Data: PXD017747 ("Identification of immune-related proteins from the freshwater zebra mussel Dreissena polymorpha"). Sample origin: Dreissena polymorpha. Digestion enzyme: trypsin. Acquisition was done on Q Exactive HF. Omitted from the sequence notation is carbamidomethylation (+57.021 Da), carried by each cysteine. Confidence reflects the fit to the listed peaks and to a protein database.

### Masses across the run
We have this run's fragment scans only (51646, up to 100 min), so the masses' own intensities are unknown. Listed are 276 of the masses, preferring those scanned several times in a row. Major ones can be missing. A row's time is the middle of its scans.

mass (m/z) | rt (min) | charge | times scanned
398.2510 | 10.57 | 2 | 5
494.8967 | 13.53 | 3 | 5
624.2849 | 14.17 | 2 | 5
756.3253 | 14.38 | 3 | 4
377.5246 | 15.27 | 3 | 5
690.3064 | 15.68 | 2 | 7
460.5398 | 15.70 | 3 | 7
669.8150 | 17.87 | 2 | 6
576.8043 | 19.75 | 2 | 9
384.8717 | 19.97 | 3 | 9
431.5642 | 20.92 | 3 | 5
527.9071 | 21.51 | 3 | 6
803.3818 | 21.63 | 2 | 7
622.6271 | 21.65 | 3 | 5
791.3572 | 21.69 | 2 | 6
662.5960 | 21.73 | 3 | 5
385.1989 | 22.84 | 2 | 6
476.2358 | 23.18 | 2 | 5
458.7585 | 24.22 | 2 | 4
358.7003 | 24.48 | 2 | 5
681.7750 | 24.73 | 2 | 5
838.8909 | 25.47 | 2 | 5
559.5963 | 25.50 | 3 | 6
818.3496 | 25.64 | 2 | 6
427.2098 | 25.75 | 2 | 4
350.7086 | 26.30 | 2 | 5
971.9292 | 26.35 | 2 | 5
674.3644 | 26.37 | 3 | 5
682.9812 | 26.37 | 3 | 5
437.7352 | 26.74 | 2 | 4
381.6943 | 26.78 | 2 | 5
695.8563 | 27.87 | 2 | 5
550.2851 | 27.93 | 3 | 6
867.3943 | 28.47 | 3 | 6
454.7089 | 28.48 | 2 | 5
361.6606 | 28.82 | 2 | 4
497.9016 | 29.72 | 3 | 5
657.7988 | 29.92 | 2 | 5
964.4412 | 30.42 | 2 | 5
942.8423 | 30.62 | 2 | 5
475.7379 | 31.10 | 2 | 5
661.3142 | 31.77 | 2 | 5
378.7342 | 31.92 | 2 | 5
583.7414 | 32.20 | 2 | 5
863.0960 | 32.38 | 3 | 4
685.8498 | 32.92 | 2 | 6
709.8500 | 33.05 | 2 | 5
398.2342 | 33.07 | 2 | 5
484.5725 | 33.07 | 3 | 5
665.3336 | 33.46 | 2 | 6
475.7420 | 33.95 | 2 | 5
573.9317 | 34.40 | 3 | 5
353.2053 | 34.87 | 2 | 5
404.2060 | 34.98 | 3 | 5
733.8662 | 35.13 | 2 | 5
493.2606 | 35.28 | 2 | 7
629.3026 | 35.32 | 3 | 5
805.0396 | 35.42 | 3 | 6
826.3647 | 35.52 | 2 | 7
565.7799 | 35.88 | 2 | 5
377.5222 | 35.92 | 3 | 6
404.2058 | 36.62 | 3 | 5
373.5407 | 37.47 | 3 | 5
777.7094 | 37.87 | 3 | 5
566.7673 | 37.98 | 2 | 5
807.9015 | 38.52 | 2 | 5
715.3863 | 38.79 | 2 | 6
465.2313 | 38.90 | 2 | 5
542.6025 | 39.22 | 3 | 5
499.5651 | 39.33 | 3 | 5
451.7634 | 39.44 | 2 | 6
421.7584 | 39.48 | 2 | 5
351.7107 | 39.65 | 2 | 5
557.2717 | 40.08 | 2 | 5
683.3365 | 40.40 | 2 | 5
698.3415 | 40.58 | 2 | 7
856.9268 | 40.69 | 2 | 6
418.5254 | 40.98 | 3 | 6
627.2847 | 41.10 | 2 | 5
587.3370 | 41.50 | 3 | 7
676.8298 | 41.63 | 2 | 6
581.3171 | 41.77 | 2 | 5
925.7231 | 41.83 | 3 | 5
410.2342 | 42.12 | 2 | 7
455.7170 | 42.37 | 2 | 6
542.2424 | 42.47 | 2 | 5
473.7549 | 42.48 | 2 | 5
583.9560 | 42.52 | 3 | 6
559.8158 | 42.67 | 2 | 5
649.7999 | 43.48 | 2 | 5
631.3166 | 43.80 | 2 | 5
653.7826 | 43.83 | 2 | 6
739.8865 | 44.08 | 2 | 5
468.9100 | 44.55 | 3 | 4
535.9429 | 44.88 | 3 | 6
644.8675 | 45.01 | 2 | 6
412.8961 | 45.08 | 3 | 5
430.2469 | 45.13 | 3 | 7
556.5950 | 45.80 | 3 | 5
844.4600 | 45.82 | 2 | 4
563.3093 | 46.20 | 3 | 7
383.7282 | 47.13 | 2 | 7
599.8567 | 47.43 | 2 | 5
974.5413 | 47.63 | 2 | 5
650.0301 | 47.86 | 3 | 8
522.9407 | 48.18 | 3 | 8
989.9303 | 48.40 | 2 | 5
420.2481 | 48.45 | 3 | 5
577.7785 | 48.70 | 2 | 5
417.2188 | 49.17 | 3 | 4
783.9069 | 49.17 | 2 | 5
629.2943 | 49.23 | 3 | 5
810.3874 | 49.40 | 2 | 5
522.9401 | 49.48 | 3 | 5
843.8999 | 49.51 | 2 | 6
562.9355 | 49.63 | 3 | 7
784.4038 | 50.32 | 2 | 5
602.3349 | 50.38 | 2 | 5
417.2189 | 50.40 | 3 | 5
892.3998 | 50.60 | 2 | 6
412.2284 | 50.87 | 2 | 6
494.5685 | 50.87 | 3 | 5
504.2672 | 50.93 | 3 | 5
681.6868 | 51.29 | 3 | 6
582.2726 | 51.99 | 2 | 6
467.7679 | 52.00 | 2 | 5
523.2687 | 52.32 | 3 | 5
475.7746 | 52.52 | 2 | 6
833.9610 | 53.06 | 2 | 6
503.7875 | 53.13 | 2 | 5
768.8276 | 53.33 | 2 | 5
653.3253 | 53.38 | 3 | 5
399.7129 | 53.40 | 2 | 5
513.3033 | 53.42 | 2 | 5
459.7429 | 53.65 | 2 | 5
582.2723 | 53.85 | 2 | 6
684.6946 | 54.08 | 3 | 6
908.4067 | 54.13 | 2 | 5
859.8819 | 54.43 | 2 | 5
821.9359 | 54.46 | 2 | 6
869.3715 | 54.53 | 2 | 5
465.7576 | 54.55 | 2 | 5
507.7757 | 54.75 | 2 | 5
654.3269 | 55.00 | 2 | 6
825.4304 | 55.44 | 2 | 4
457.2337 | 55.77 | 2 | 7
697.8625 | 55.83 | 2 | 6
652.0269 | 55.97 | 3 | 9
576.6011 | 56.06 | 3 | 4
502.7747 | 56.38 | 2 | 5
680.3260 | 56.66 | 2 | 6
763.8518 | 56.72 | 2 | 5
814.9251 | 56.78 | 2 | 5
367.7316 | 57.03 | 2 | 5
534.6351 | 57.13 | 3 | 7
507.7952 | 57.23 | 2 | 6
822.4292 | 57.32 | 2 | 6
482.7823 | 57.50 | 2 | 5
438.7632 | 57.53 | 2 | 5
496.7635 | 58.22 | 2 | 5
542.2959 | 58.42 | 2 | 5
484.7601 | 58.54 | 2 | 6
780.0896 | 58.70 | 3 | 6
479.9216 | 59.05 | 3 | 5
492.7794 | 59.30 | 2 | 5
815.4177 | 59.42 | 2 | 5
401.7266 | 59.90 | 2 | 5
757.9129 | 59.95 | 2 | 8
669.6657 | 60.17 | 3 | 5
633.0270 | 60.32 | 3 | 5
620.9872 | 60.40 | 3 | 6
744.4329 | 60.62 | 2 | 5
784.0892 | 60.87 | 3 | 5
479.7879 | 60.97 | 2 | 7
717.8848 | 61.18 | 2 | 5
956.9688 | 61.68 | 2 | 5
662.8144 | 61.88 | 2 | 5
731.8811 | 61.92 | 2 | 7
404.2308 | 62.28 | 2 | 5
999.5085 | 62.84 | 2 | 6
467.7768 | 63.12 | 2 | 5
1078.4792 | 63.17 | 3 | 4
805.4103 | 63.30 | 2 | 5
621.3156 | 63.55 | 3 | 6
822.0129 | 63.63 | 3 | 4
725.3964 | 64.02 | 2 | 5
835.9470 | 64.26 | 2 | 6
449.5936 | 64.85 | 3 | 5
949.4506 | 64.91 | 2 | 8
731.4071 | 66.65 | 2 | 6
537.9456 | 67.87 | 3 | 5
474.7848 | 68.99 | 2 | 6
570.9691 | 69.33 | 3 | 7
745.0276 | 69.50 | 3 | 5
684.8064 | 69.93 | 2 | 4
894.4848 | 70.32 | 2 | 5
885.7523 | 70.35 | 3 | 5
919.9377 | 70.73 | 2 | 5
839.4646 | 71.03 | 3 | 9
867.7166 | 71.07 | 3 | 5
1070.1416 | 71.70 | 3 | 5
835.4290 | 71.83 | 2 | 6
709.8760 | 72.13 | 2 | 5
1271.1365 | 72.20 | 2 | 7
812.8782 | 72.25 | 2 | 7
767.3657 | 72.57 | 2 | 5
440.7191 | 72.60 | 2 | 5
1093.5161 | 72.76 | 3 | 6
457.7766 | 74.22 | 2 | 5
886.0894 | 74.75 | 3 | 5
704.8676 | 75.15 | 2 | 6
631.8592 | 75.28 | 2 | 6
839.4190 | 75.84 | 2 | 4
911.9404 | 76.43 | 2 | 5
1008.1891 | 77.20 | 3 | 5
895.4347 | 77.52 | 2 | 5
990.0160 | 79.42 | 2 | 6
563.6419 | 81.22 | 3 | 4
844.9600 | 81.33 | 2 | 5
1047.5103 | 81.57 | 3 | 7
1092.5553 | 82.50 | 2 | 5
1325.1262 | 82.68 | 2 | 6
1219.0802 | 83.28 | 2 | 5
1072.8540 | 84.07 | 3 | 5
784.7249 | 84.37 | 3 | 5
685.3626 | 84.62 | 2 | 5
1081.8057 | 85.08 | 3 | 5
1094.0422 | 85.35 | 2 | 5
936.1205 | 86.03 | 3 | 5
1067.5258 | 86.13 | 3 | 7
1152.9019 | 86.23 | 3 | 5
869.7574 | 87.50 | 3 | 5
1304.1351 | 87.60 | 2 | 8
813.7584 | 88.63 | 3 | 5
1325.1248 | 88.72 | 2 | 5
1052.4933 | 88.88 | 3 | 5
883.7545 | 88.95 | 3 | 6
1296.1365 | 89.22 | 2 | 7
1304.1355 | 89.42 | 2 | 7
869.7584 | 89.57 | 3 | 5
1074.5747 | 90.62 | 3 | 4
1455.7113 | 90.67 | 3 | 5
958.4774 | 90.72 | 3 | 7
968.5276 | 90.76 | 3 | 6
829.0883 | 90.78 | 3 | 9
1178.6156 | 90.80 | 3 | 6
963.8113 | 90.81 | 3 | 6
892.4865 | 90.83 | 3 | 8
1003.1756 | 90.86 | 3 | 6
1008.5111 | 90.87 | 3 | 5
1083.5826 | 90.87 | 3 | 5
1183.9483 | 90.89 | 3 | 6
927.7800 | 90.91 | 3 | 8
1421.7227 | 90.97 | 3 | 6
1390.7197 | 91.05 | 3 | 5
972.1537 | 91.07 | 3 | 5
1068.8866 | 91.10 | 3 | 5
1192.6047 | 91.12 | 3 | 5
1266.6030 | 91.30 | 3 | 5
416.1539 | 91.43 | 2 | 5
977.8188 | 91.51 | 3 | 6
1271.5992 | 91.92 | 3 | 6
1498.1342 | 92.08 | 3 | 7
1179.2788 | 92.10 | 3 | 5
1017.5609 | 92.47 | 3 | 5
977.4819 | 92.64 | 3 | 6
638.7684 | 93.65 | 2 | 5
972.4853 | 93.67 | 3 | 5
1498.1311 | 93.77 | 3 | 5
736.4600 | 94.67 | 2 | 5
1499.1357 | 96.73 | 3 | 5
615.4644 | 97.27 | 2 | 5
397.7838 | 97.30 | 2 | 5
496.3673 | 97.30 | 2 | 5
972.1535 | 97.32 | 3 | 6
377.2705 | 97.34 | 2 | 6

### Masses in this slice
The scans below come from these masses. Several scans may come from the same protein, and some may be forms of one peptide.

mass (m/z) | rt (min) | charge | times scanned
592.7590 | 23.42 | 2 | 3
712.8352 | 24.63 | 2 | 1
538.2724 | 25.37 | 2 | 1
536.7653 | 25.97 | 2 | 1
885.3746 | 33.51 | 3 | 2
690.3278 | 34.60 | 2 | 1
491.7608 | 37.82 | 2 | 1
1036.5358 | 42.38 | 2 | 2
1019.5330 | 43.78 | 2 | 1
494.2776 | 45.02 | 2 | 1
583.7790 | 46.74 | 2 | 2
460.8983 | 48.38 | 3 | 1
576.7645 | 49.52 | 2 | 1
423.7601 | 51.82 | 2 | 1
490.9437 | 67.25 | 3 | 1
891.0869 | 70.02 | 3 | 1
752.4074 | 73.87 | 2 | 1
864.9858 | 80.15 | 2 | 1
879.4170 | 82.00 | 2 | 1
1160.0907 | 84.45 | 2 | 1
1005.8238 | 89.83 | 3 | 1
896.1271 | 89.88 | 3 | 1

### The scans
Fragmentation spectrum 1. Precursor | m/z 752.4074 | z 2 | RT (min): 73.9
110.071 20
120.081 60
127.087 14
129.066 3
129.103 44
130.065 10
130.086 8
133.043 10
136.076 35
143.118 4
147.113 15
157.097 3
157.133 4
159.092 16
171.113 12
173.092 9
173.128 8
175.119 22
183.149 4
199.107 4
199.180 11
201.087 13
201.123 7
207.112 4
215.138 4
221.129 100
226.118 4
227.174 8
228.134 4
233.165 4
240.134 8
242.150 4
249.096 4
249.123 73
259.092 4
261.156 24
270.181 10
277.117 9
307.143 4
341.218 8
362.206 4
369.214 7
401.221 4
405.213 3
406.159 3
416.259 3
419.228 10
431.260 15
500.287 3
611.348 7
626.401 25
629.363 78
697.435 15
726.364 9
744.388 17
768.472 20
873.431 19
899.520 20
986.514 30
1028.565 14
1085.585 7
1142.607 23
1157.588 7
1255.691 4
What each peak is: y1 147.113, y2 261.156, y4 431.260, y6 629.363, y7 744.388, y8 873.431, y9 986.514, y10 1085.585, y11 1142.607, y12 1255.691, b2 249.123, b3 362.206, b4 419.228, y1-H2O 129.103, y1-NH3 130.086, y6-H2O 611.348, b4-H2O 401.221, b5-H2O 500.287, a2 221.129, int(IG-CO) 143.118, int(GV) 157.097, int(IG) 171.113, int(PT) 199.107, int(IN) 228.134, int(IGV) 270.181, int(PTGI) 369.214, imm. F 120.081
Candidate sequences:
#1 TFIGVLEDPTGINK - very strong, 99%
Protein: Chitin-binding type-2 domain-containing protein (DPMN_064731, A0A9D4CE42)

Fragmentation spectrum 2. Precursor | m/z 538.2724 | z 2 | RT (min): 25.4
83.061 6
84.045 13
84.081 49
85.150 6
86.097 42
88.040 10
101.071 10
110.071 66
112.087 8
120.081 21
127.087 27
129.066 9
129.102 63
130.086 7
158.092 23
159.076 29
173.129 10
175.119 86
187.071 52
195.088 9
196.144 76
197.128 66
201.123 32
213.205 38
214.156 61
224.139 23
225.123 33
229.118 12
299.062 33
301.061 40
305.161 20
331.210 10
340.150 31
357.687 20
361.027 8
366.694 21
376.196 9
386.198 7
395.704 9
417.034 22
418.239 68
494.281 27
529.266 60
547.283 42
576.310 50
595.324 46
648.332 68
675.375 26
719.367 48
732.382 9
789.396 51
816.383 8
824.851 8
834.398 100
What each peak is: y1 175.119, y3 331.210, y4 418.239, y5 547.283, y6 648.332, y7 719.367, y8 834.398, b5 529.266, y1-NH3 158.092, y8-H2O 816.383, b2-H2O 224.139, b2-NH3 225.123, b3-NH3 340.150, a1 101.071, a2 214.156, int(DA-CO) 159.076, int(DA) 187.071, int(LD-CO) 201.123, int(LD) 229.118, imm. E-H2O 84.045, imm. L/I 86.097, imm. D 88.040, imm. R-NH3 112.087
Candidate sequences:
#1 QLDATESGVR - very strong, 99%
Protein: Chitin-binding type-2 domain-containing protein (DPMN_064731, A0A9D4CE42)

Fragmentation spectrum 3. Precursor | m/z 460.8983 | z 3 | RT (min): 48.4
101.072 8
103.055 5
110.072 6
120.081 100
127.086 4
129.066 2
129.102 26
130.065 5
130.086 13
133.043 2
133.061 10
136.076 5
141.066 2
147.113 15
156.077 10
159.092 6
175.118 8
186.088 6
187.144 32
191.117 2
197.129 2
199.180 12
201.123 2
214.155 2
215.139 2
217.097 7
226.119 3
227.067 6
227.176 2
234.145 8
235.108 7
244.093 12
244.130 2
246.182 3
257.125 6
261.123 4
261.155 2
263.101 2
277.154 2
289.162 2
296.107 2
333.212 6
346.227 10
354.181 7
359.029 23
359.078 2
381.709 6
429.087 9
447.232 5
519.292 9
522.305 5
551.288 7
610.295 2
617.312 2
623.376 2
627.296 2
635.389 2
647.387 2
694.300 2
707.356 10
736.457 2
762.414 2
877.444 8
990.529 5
What each peak is: y1 147.113, y2 246.182, y3 333.212, y4 519.292, y5 647.387, y6 762.414, y6^2 381.709, y7 877.444, y8 990.529, y10^2 617.312, b2 263.101, y1-H2O 129.102, y1-NH3 130.086, y9-NH3^2 551.288, a2 235.108, imm. Q 101.072, imm. F 120.081, imm. W 159.092
Candidate sequences:
#1 FDQLDDKWSVK - very strong, 99%
Protein: Chitin-binding type-2 domain-containing protein (DPMN_064731, A0A9D4CE42)

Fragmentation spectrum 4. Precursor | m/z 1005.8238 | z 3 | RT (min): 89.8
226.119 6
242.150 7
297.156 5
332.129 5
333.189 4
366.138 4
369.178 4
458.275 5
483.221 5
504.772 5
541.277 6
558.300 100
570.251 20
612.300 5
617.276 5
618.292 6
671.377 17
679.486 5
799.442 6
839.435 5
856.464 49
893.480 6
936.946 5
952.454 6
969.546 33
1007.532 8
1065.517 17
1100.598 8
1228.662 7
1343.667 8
What each peak is: y3 333.189, y5 558.300, y6 671.377, y7 799.442, y8 856.464, y9 969.546, y10 1100.598, y11 1228.662, y12 1343.667, b5 483.221, b10 952.454, b11 1065.517, y5-NH3 541.277, y8-NH3 839.435, int(PQ) 226.119, int(QI) 242.150, int(PAQ) 297.156, int(PAQGTD) 570.251
Candidate sequences:
#1 GEPAQGTDPVLTMEMIDQMIGQIPQGTR with an M+2 precursor - strong, 90%
Protein: Chitin-binding type-2 domain-containing protein (DPMN_064731, A0A9D4CE42)

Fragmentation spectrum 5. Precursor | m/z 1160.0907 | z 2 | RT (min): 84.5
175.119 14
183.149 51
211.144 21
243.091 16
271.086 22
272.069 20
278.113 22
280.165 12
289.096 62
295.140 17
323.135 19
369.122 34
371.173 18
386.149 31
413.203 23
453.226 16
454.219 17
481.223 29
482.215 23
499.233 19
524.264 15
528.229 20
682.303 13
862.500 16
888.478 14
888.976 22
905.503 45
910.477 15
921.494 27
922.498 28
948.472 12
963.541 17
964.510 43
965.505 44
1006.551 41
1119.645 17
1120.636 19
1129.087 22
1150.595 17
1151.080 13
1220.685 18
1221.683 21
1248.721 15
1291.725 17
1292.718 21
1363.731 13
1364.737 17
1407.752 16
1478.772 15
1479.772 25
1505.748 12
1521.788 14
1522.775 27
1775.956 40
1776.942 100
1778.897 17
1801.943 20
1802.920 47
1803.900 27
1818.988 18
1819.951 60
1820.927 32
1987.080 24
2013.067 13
What each peak is: no ion series assigned
Candidate sequences: none found

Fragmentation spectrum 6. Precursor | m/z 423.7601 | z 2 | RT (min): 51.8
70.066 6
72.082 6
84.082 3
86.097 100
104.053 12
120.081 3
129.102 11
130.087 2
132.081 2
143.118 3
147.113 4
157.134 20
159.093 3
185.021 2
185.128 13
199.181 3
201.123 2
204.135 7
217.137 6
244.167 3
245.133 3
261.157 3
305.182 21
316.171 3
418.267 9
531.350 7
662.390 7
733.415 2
What each peak is: y1 147.113, y2 204.135, y3 305.182, y4 418.267, y5 531.350, y6 662.390, b2 185.128, b3 316.171, y1-H2O 129.102, y1-NH3 130.087, y4-NH3^2 201.123, a2 157.134, int(ML-CO) 217.137, int(ML) 245.133, imm. K-NH3 84.082, imm. L/I 86.097, imm. M 104.053
Candidate sequences:
#1 LAMLITGK - very strong, 99%
Protein: C-type lectin domain-containing protein (DPMN_137876, A0A9D4G6K6)

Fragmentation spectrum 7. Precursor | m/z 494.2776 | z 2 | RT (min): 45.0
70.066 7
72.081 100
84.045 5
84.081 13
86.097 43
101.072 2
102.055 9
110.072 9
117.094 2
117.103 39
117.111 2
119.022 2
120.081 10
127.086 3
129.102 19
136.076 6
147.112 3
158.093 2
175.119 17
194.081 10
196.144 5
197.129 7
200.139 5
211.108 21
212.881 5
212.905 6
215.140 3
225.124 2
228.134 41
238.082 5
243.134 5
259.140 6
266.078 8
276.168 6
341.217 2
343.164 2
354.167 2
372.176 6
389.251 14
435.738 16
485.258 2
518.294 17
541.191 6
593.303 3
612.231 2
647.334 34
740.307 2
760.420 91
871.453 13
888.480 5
What each peak is: y1 175.119, y2 276.168, y3 389.251, y4 518.294, y5 647.334, y6 760.420, y7 888.480, b2 228.134, b3 341.217, y1-NH3 158.093, y2-NH3 259.140, y7-NH3 871.453, y7-H2O^2 435.738, b2-NH3 211.108, a2 200.139, int(LT-H2O) 197.129, int(LT) 215.140, int(LE-H2O) 225.124, int(LE) 243.134, int(LEE-H2O) 354.167, int(LEE) 372.176, int(LEEL) 485.258, imm. V 72.081, imm. E-H2O 84.045, imm. L/I 86.097, imm. Q 101.072, imm. E 102.055
Candidate sequences:
#1 VQLEELTR - very strong, 99%
Protein: Xaa-Pro dipeptidase (DPMN_175637, A0A9D4IG83)

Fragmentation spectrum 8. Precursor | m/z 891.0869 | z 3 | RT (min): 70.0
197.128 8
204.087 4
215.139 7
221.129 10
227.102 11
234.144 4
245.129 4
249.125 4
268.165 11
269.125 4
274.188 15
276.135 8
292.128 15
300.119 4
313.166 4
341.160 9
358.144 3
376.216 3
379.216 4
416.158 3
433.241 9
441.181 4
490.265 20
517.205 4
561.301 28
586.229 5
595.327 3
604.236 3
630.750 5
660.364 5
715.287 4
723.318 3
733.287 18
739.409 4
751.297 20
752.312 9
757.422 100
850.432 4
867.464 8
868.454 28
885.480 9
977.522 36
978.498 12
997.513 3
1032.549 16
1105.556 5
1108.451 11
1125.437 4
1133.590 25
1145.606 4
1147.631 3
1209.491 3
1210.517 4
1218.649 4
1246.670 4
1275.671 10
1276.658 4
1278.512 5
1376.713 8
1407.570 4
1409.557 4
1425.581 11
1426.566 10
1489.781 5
What each peak is: y3 376.216, y4 433.241, y5 490.265, y6 561.301, y7 660.364, y8 757.422, y8^2 379.216, y9 885.480, y10 1032.549, y11 1133.590, y12 1246.670, b3 416.158, b4 517.205, b5 604.236, b6 751.297, b9 1108.451, b10 1209.491, b12 1425.581, y8-H2O 739.409, y9-H2O 867.464, y9-NH3 868.454, b5-H2O 586.229, b6-H2O 733.287, b11-H2O 1278.512, b12-H2O 1407.570, int(PV) 197.128, int(IT) 215.139, int(TF-CO) 221.129, int(PE) 227.102, int(FP) 245.129, int(TF) 249.125, int(PVA) 268.165, int(FQ) 276.135, int(PEM) 358.144
Candidate sequences:
#1 YDHTSFPEMTSEITFQPVAGGTQK - very strong, 99%
Protein: Chitin-binding type-2 domain-containing protein (DPMN_064731, A0A9D4CE42)

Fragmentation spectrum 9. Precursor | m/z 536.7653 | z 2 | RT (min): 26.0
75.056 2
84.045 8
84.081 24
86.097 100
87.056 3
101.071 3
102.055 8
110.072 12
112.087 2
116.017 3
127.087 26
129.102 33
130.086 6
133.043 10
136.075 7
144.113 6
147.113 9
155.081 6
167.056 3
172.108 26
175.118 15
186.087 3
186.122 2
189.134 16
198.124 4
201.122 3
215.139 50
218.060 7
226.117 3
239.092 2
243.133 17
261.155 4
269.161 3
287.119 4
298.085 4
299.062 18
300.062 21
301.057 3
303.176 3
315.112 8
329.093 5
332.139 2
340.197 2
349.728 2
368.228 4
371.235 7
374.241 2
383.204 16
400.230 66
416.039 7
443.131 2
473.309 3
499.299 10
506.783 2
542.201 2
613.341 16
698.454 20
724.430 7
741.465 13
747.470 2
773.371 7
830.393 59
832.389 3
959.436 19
What each peak is: y1 175.118, y3 303.176, y4 400.230, y5 499.299, y6 613.341, y7 773.371, y8 830.393, y9 959.436, b2 243.133, y4-NH3 383.204, a2 215.139, int(PG-CO) 127.087, int(PG) 155.081, int(GC) 218.060, int(PGA) 226.117, imm. E-H2O 84.045, imm. L/I 86.097, imm. N 87.056, imm. E 102.055, imm. R-NH3 112.087, imm. C(cam) 133.043
Candidate sequences:
#1 IEGCNVPGAR - very strong, 99%
Protein: Chitin-binding type-2 domain-containing protein (DPMN_064731, A0A9D4CE42)

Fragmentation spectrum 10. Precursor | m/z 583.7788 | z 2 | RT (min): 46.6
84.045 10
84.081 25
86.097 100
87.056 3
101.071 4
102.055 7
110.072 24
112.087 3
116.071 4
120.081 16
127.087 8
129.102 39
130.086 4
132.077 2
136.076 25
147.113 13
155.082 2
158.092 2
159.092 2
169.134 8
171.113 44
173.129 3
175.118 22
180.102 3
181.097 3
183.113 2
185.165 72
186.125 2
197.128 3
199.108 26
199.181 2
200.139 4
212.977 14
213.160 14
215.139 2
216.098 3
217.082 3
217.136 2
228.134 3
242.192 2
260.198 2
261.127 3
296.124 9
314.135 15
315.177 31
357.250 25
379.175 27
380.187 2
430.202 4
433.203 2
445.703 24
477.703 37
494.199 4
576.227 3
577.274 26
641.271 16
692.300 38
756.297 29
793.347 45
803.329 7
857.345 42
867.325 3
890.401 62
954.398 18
What each peak is: y1 175.118, y3 379.175, y4 494.199, y5 641.271, y6 756.297, y7 857.345, y8 954.398, y8^2 477.703, b2 213.160, y1-NH3 158.092, y3-CH4SO 315.177, y4-CH4SO 430.202, y5-CH4SO 577.274, y6-CH4SO 692.300, y7-CH4SO 793.347, y8-CH4SO 890.401, y8-CH4SO^2 445.703, a2 185.165, int(PTD-H2O) 296.124, int(PTD) 314.135, int(PTDFD) 576.227, imm. L/I 86.097, imm. R-NH3 112.087, imm. F 120.081
Candidate sequences:
#1 LVPTDFDGM(ox)R - moderate, 75%

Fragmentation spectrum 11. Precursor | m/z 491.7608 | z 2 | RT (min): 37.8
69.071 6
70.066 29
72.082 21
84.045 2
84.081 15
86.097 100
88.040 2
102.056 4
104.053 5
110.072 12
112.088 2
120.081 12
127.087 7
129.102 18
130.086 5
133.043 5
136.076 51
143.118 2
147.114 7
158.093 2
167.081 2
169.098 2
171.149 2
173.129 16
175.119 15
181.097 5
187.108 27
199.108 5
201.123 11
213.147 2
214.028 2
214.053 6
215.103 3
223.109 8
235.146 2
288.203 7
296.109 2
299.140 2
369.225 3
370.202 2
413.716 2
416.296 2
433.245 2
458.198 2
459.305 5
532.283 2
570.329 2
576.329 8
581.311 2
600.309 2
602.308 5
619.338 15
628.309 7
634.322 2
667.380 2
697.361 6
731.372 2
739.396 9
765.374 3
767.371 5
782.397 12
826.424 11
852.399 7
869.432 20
What each peak is: y1 175.119, y2 288.203, y3 459.305, y4 619.338, y5 782.397, y6 869.432, b2 201.123, y1-NH3 158.093, y4-NH3 602.308, y5-NH3 765.374, y6-NH3 852.399, a2 173.129, imm. L/I 86.097, imm. R-NH3 112.088, imm. C(cam) 133.043, imm. Y 136.076
Candidate sequences:
#1 ISYCK(carb)LR - strong, 90%
Protein: Uncharacterized protein (DPMN_144867, A0A9D4F405)

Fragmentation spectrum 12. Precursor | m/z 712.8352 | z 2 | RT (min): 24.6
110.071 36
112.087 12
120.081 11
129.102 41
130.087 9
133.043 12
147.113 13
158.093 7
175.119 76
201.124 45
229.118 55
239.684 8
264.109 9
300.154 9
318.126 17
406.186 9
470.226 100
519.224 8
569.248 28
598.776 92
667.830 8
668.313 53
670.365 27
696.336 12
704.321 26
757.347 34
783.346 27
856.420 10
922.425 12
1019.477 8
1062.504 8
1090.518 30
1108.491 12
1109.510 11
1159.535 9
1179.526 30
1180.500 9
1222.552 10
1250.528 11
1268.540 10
What each peak is: y1 175.119, y3 406.186, y4 569.248, y5 668.313, y6 783.346, y7^2 470.226, y10^2 598.776, b2 229.118, b3 300.154, b7 757.347, b8 856.420, b9 1019.477, b10 1090.518, y1-NH3 158.093, y2-NH3 318.126, y7-NH3 922.425, y8-NH3^2 519.224, y9-NH3 1108.491, y10-NH3 1179.526, a2 201.124, precursor-NH3^2 704.321, imm. R-NH3 112.087, imm. C(cam) 133.043
Candidate sequences:
#1 VEAADRDVYACR - moderate, 75%

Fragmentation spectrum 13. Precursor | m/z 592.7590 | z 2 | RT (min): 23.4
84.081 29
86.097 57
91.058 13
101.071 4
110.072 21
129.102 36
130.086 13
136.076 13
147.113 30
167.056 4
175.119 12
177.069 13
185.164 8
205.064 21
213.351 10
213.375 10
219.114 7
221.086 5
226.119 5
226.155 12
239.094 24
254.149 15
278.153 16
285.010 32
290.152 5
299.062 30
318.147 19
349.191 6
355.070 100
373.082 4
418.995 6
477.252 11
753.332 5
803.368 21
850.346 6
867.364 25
What each peak is: y1 147.113, y2 278.153, y3 349.191, y4 477.252, y6 753.332, y7 867.364, b2 205.064, b3 318.147, y1-H2O 129.102, y1-NH3 130.086, y7-CH4SO 803.368, y7-NH3 850.346, b3-CH4SO 254.149, a2 177.069, a3 290.152, imm. K-NH3 84.081, imm. L/I 86.097, imm. Q 101.071
Candidate sequences:
#1 M(ox)GINM(ox)EQAMK - very strong, 99%
Protein: Uncharacterized protein (DPMN_066046, A0A9D3YSR7)

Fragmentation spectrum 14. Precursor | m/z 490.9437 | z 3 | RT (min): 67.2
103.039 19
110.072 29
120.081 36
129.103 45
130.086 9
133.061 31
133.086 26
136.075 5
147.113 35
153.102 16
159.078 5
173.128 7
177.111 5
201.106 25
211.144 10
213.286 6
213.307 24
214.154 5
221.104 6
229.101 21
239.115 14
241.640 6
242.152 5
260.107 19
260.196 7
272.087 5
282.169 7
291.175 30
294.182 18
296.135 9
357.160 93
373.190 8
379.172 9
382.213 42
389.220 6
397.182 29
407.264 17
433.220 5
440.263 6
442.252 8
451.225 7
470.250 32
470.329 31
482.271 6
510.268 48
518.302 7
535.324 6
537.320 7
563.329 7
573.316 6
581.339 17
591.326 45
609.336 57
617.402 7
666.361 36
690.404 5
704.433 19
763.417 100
What each peak is: y1 147.113, y2 294.182, y3 407.264, y4 535.324, y5 666.361, y6 763.417, y6^2 382.213, b2 159.078, b3 296.135, b4 397.182, b5 510.268, b6 609.336, y1-H2O 129.103, y1-NH3 130.086, y4-NH3 518.302, b4-H2O 379.172, b6-H2O 591.326, a5 482.271, a6 581.339, int(PM-CO) 201.106, int(QL-CO) 214.154, int(TH-H2O) 221.104, int(PM) 229.101, int(TH) 239.115, int(QL) 242.152, int(MQ) 260.107, int(PMQ) 357.160, int(MQL) 373.190, int(QLF) 389.220, imm. H 110.072, imm. F 120.081
Candidate sequences:
#1 GTHTLVVPMQLFK - very strong, 99%
Protein: Xaa-Pro dipeptidase (DPMN_175637, A0A9D4IG83)

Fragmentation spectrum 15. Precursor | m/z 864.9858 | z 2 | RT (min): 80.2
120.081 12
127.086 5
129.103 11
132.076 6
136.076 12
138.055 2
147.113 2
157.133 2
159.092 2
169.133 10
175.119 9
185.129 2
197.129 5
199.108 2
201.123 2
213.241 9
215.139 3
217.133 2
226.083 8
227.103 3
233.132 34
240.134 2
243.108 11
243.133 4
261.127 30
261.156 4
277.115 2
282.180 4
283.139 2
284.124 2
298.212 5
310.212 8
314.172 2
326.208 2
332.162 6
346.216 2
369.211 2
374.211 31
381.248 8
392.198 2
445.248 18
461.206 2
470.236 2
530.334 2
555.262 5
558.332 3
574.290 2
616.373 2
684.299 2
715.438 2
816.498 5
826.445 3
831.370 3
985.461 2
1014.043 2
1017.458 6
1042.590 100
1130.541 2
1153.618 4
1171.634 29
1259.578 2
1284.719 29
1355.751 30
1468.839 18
What each peak is: y1 175.119, y6 616.373, y8 816.498, y10 1042.590, y11 1171.634, y12 1284.719, y13 1355.751, y14 1468.839, b2 261.127, b3 374.211, b4 445.248, b5 558.332, y11-H2O 1153.618, b2-CH4SO 197.129, b3-CH4SO 310.212, b4-CH4SO 381.248, a2 233.132, a3 346.216, a5 530.334, int(LA-CO) 157.133, int(LA) 185.129, int(EP-CO) 199.108, int(TV) 201.123, int(LT) 215.139, int(EP) 227.103, int(LE) 243.133, int(ILA) 298.212, int(ALE) 314.172
Candidate sequences:
#1 M(ox)ILALEPETVLTGGLR - very strong, 99%
Protein: Chitin-binding type-2 domain-containing protein (DPMN_064731, A0A9D4CE42)

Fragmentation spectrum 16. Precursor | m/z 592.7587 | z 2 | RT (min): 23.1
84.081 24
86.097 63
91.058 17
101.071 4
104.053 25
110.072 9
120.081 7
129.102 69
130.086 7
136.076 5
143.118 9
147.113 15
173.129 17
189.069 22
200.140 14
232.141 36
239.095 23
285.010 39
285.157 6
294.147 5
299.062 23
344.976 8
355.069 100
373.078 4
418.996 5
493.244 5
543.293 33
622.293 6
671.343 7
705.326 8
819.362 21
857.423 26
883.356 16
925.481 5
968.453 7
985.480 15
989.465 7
What each peak is: y1 147.113, y2 294.147, y4 493.244, y5 622.293, y7 883.356, b2 189.069, y1-H2O 129.102, y1-NH3 130.086, y6-CH4SO 705.326, y7-CH4SO 819.362, y9-CH4SO 989.465, int(GIN) 285.157, imm. K-NH3 84.081, imm. L/I 86.097, imm. Q 101.071, imm. M 104.053
Candidate sequences:
#1 MGINM(ox)EQAM(ox)K - very strong, 99%
Protein: Uncharacterized protein (DPMN_066046, A0A9D3YSR7)

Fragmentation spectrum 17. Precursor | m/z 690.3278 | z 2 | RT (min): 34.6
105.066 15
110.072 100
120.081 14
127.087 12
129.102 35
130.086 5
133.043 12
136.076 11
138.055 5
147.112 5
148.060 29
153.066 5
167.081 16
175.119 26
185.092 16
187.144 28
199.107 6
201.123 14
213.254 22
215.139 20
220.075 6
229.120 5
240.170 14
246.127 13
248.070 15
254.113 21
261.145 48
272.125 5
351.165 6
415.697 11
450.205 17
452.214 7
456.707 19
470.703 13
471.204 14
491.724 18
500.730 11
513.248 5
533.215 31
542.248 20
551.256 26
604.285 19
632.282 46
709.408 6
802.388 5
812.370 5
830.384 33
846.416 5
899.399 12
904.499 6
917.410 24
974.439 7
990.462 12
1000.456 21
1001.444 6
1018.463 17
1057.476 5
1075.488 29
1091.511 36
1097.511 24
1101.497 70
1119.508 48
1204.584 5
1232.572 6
What each peak is: y1 148.060, y2 261.145, b2 248.070, b4 533.215, b5 632.282, b7 830.384, b7^2 415.697, b8 917.410, b9 1018.463, b10 1119.508, b7-H2O 812.370, b8-H2O 899.399, b8-H2O^2 450.205, b9-H2O 1000.456, b9-NH3 1001.444, b9-H2O^2 500.730, b10-H2O 1101.497, b10-H2O^2 551.256, a2 220.075, a5 604.285, a7 802.388, a9 990.462, a10 1091.511, int(TI-CO) 187.144, int(PT) 199.107, int(TI) 215.139, imm. C(cam) 133.043
Candidate sequences:
#1 SCERVPTSTTIE - very strong, 99%
Protein: Uncharacterized protein (DPMN_144867, A0A9D4F405)

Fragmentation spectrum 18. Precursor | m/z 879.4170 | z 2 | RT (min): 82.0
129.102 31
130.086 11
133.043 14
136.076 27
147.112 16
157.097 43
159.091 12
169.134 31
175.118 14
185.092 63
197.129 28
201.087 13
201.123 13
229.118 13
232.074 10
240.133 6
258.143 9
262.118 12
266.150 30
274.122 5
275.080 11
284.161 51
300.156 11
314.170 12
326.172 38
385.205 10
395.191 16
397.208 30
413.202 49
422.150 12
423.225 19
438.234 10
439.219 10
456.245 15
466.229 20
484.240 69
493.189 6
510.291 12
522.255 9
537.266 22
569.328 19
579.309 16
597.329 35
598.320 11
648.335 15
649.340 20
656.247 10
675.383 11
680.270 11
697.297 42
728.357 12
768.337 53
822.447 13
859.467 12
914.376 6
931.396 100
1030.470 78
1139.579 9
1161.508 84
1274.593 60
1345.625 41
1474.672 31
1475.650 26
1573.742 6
What each peak is: y1 147.112, y3 423.225, y4 537.266, y5 697.297, y6 768.337, y7 931.396, y8 1030.470, y9 1161.508, y10 1274.593, y11 1345.625, y12 1474.672, y13 1573.742, b2 185.092, b3 284.161, b4 413.202, b5 484.240, b6 597.329, y1-H2O 129.102, y1-NH3 130.086, y2-H2O 258.143, y5-NH3 680.270, y7-NH3 914.376, b3-H2O 266.150, b4-H2O 395.191, b5-H2O 466.229, b6-H2O 579.309, a2 157.097, a5 456.245, a6 569.328, int(PV-CO) 169.134, int(PV) 197.129, int(EA) 201.087, int(VE-CO) 201.123, int(VE) 229.118, int(AC) 232.074, int(NF) 262.118, int(CN) 275.080, int(VEA) 300.156, int(EAL) 314.170, int(PVE) 326.172, int(PVEA) 397.208, int(CNF) 422.150, int(ACNF) 493.189, int(PVEAL) 510.291, imm. C(cam) 133.043, imm. Y 136.076
Candidate sequences:
#1 SPVEALMVYACNFEK - moderate, 75%

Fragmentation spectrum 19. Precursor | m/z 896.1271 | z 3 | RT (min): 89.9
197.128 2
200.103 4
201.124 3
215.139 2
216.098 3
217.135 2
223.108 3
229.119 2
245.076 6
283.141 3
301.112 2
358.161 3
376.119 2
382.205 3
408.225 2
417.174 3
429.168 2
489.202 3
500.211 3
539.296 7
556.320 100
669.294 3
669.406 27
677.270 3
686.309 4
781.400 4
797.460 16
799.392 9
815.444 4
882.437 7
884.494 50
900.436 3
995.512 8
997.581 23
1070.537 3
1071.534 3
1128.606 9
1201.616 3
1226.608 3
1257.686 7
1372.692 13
What each peak is: y5 556.320, y6 669.406, y7 797.460, y8 884.494, y9 997.581, y10 1128.606, y11 1257.686, y12 1372.692, b2 200.103, b5 500.211, b7 686.309, b8 799.392, b9 900.436, b11 1070.537, y5-NH3 539.296, b7-NH3 669.294, b9-H2O 882.437, b10-H2O 995.512, int(LT-H2O) 197.128, int(IS) 201.124, int(LT) 215.139, int(SQ) 216.098, int(ID) 229.119, int(DE) 245.076, int(PQG) 283.141, int(QGD) 301.112, int(IDE) 358.161, int(DEM) 376.119, int(PQGV) 382.205, int(MIDE) 489.202, b11 isotope 1071.534
Candidate sequences:
#1 AQQGDSVLTIGMIDEMISQIPQGVR - very strong, 99%
Protein: Chitin-binding type-2 domain-containing protein (DPMN_064731, A0A9D4CE42)

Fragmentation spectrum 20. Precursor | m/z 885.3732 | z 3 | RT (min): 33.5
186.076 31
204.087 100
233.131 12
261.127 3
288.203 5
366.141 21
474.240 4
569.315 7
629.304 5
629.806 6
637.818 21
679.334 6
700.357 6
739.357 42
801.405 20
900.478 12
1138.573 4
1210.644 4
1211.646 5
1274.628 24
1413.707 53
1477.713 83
What each peak is: no ion series assigned
Candidate sequences: not identified

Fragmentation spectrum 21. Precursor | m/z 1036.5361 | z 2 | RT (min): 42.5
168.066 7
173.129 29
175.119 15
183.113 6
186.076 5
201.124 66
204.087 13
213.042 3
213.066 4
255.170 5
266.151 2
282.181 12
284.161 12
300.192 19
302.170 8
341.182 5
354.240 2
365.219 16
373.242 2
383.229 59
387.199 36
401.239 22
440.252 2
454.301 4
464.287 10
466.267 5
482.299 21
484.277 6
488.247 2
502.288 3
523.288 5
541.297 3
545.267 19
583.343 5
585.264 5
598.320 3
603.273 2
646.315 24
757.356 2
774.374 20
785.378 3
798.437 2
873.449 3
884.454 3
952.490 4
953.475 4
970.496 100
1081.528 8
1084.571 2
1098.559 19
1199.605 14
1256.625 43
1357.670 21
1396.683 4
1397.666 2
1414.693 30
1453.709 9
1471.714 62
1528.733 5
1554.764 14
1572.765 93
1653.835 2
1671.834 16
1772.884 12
What each peak is: y1 175.119, y3 387.199, y4 488.247, y5 545.267, y6 646.315, y7 774.374, y8 873.449, y9 970.496, y10 1098.559, y12 1256.625, y13 1357.670, y14 1414.693, y15 1471.714, y16 1572.765, y17 1671.834, y18 1772.884, b2 201.124, b3 300.192, b4 401.239, y9-H2O 952.490, y9-NH3 953.475, y10-NH3 1081.528, y14-H2O 1396.683, y14-NH3 1397.666, y15-H2O 1453.709, y16-H2O 1554.764, b2-H2O 183.113, b3-H2O 282.181, b4-H2O 383.229, b5-H2O 482.299, b6-H2O 583.343, b9-H2O 798.437, b12-H2O 1084.571, a2 173.129, a4 373.242, int(TVT-H2O) 284.161, int(TVT) 302.170
Candidate sequences:
#1 TVVTVTGGTGTQPVQTGTPDR - very strong, 99%
Protein: Chitin-binding type-2 domain-containing protein (DPMN_064731, A0A9D4CE42)

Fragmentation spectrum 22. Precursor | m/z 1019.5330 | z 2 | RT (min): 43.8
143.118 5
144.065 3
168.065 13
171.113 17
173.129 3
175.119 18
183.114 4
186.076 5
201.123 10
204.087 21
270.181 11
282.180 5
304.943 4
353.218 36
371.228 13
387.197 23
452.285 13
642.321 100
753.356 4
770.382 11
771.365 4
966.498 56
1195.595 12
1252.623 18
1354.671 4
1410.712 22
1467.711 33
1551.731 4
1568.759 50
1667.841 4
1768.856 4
What each peak is: y1 175.119, y3 387.197, y6 642.321, y7 770.382, y9 966.498, y11 1195.595, y12 1252.623, y15 1467.711, y16 1568.759, y17 1667.841, y18 1768.856, b2 171.113, b3 270.181, b4 371.228, y7-NH3 753.356, y16-NH3 1551.731, b4-H2O 353.218, b5-H2O 452.285, a2 143.118, int(VT-CO) 173.129, int(VT-H2O) 183.114, int(VT) 201.123
Candidate sequences:
#1 AVVTVTGGTGTQPVQPGTPDR - very strong, 99%
Protein: Chitin-binding type-2 domain-containing protein (DPMN_064731, A0A9D4CE42)

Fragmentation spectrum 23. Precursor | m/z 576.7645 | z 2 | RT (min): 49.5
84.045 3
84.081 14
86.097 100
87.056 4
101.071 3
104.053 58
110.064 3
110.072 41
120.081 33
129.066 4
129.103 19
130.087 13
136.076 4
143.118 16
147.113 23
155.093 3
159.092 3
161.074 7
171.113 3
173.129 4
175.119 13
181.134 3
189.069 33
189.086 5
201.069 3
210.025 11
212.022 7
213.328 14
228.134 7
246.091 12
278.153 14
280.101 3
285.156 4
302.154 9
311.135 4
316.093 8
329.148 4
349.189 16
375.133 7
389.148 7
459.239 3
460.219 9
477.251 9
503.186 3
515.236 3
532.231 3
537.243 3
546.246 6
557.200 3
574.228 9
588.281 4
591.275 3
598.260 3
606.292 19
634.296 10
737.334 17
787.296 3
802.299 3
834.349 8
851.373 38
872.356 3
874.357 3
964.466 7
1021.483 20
Relative to scan 16, this peptide measures about 31.99 Da lighter. Shared peaks include scan 16's b2 and y1. Shifted by that mass: scan 16's y7 to 851.373.
What each peak is: y1 147.113, y2 278.153, y3 349.189, y4 477.251, y5 606.292, y6 737.334, y7 851.373, y8 964.466, y9 1021.483, b2 189.069, b3 302.154, y1-H2O 129.103, y1-NH3 130.087, y4-H2O 459.239, y4-NH3 460.219, y5-H2O 588.281, y7-NH3 834.349, a2 161.074, int(GI-CO) 143.118, int(GI) 171.113, int(IN) 228.134, int(NM) 246.091, int(GIN) 285.156, int(EQA-H2O) 311.135, int(EQA) 329.148, int(NME) 375.133, int(MEQ) 389.148, imm. E-H2O 84.045, imm. K-NH3 84.081, imm. L/I 86.097, imm. N 87.056, imm. Q 101.071, imm. M 104.053
Candidate sequences:
#1 MGINMEQAMK - very strong, 99%
Protein: Uncharacterized protein (DPMN_066046, A0A9D3YSR7)

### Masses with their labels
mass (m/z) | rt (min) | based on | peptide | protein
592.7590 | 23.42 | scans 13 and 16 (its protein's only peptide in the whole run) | M(ox)GINM(ox)EQAMK | Uncharacterized protein (A0A9D3YSR7) (rests on one peptide)
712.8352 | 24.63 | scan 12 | VEAADRDVYACR (uncertain) | -
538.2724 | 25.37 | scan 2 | QLDATESGVR | Chitin-binding type-2 domain-containing protein (A0A9D4CE42)
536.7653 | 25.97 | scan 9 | IEGCNVPGAR | Chitin-binding type-2 domain-containing protein (A0A9D4CE42)
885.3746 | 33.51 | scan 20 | unknown | -
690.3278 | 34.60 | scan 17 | SCERVPTSTTIE | Uncharacterized protein (A0A9D4F405)
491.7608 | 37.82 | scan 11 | ISYCK(carb)LR | Uncharacterized protein (A0A9D4F405)
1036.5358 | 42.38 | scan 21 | TVVTVTGGTGTQPVQTGTPDR | Chitin-binding type-2 domain-containing protein (A0A9D4CE42)
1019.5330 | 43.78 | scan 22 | AVVTVTGGTGTQPVQPGTPDR | Chitin-binding type-2 domain-containing protein (A0A9D4CE42)
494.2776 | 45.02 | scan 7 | VQLEELTR | Xaa-Pro dipeptidase (A0A9D4IG83)
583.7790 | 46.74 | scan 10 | LVPTDFDGM(ox)R (uncertain) | -
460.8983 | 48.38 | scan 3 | FDQLDDKWSVK | Chitin-binding type-2 domain-containing protein (A0A9D4CE42)
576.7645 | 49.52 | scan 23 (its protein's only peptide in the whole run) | MGINMEQAMK | Uncharacterized protein (A0A9D3YSR7) (rests on one peptide)
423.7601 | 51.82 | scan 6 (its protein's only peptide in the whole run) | LAMLITGK | C-type lectin domain-containing protein (A0A9D4G6K6) (rests on one peptide)
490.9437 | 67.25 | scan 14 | GTHTLVVPMQLFK | Xaa-Pro dipeptidase (A0A9D4IG83)
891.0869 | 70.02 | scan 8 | YDHTSFPEMTSEITFQPVAGGTQK | Chitin-binding type-2 domain-containing protein (A0A9D4CE42)
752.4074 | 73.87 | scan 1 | TFIGVLEDPTGINK | Chitin-binding type-2 domain-containing protein (A0A9D4CE42)
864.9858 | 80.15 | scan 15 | M(ox)ILALEPETVLTGGLR | Chitin-binding type-2 domain-containing protein (A0A9D4CE42)
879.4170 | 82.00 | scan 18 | SPVEALMVYACNFEK (uncertain) | -
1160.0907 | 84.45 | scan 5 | unknown | -
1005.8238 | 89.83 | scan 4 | GEPAQGTDPVLTMEMIDQMIGQIPQGTR with an M+2 precursor | Chitin-binding type-2 domain-containing protein (A0A9D4CE42)
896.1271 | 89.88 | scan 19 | AQQGDSVLTIGMIDEMISQIPQGVR | Chitin-binding type-2 domain-containing protein (A0A9D4CE42)

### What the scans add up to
- Scans 1, 2, 3, 4, 8, 9, 15, 19, 21 and 22: 10 peptides of Chitin-binding type-2 domain-containing protein (DPMN_064731, A0A9D4CE42). These scans cover residues 77-104, 158-173, 204-228, 533-542, 772-792, 961-981, 1394-1403, 1585-1595, 1633-1656 and 1718-1731 of its 1800 residues.
- Scans 7 and 14: 2 peptides of Xaa-Pro dipeptidase (DPMN_175637, A0A9D4IG83). These scans cover residues 13-25 and 337-344 of its 500 residues.
- Scans 11 and 17: 2 peptides of Uncharacterized protein (DPMN_144867, A0A9D4F405). These scans cover residues 102-108 and 220-231 of its 250 residues.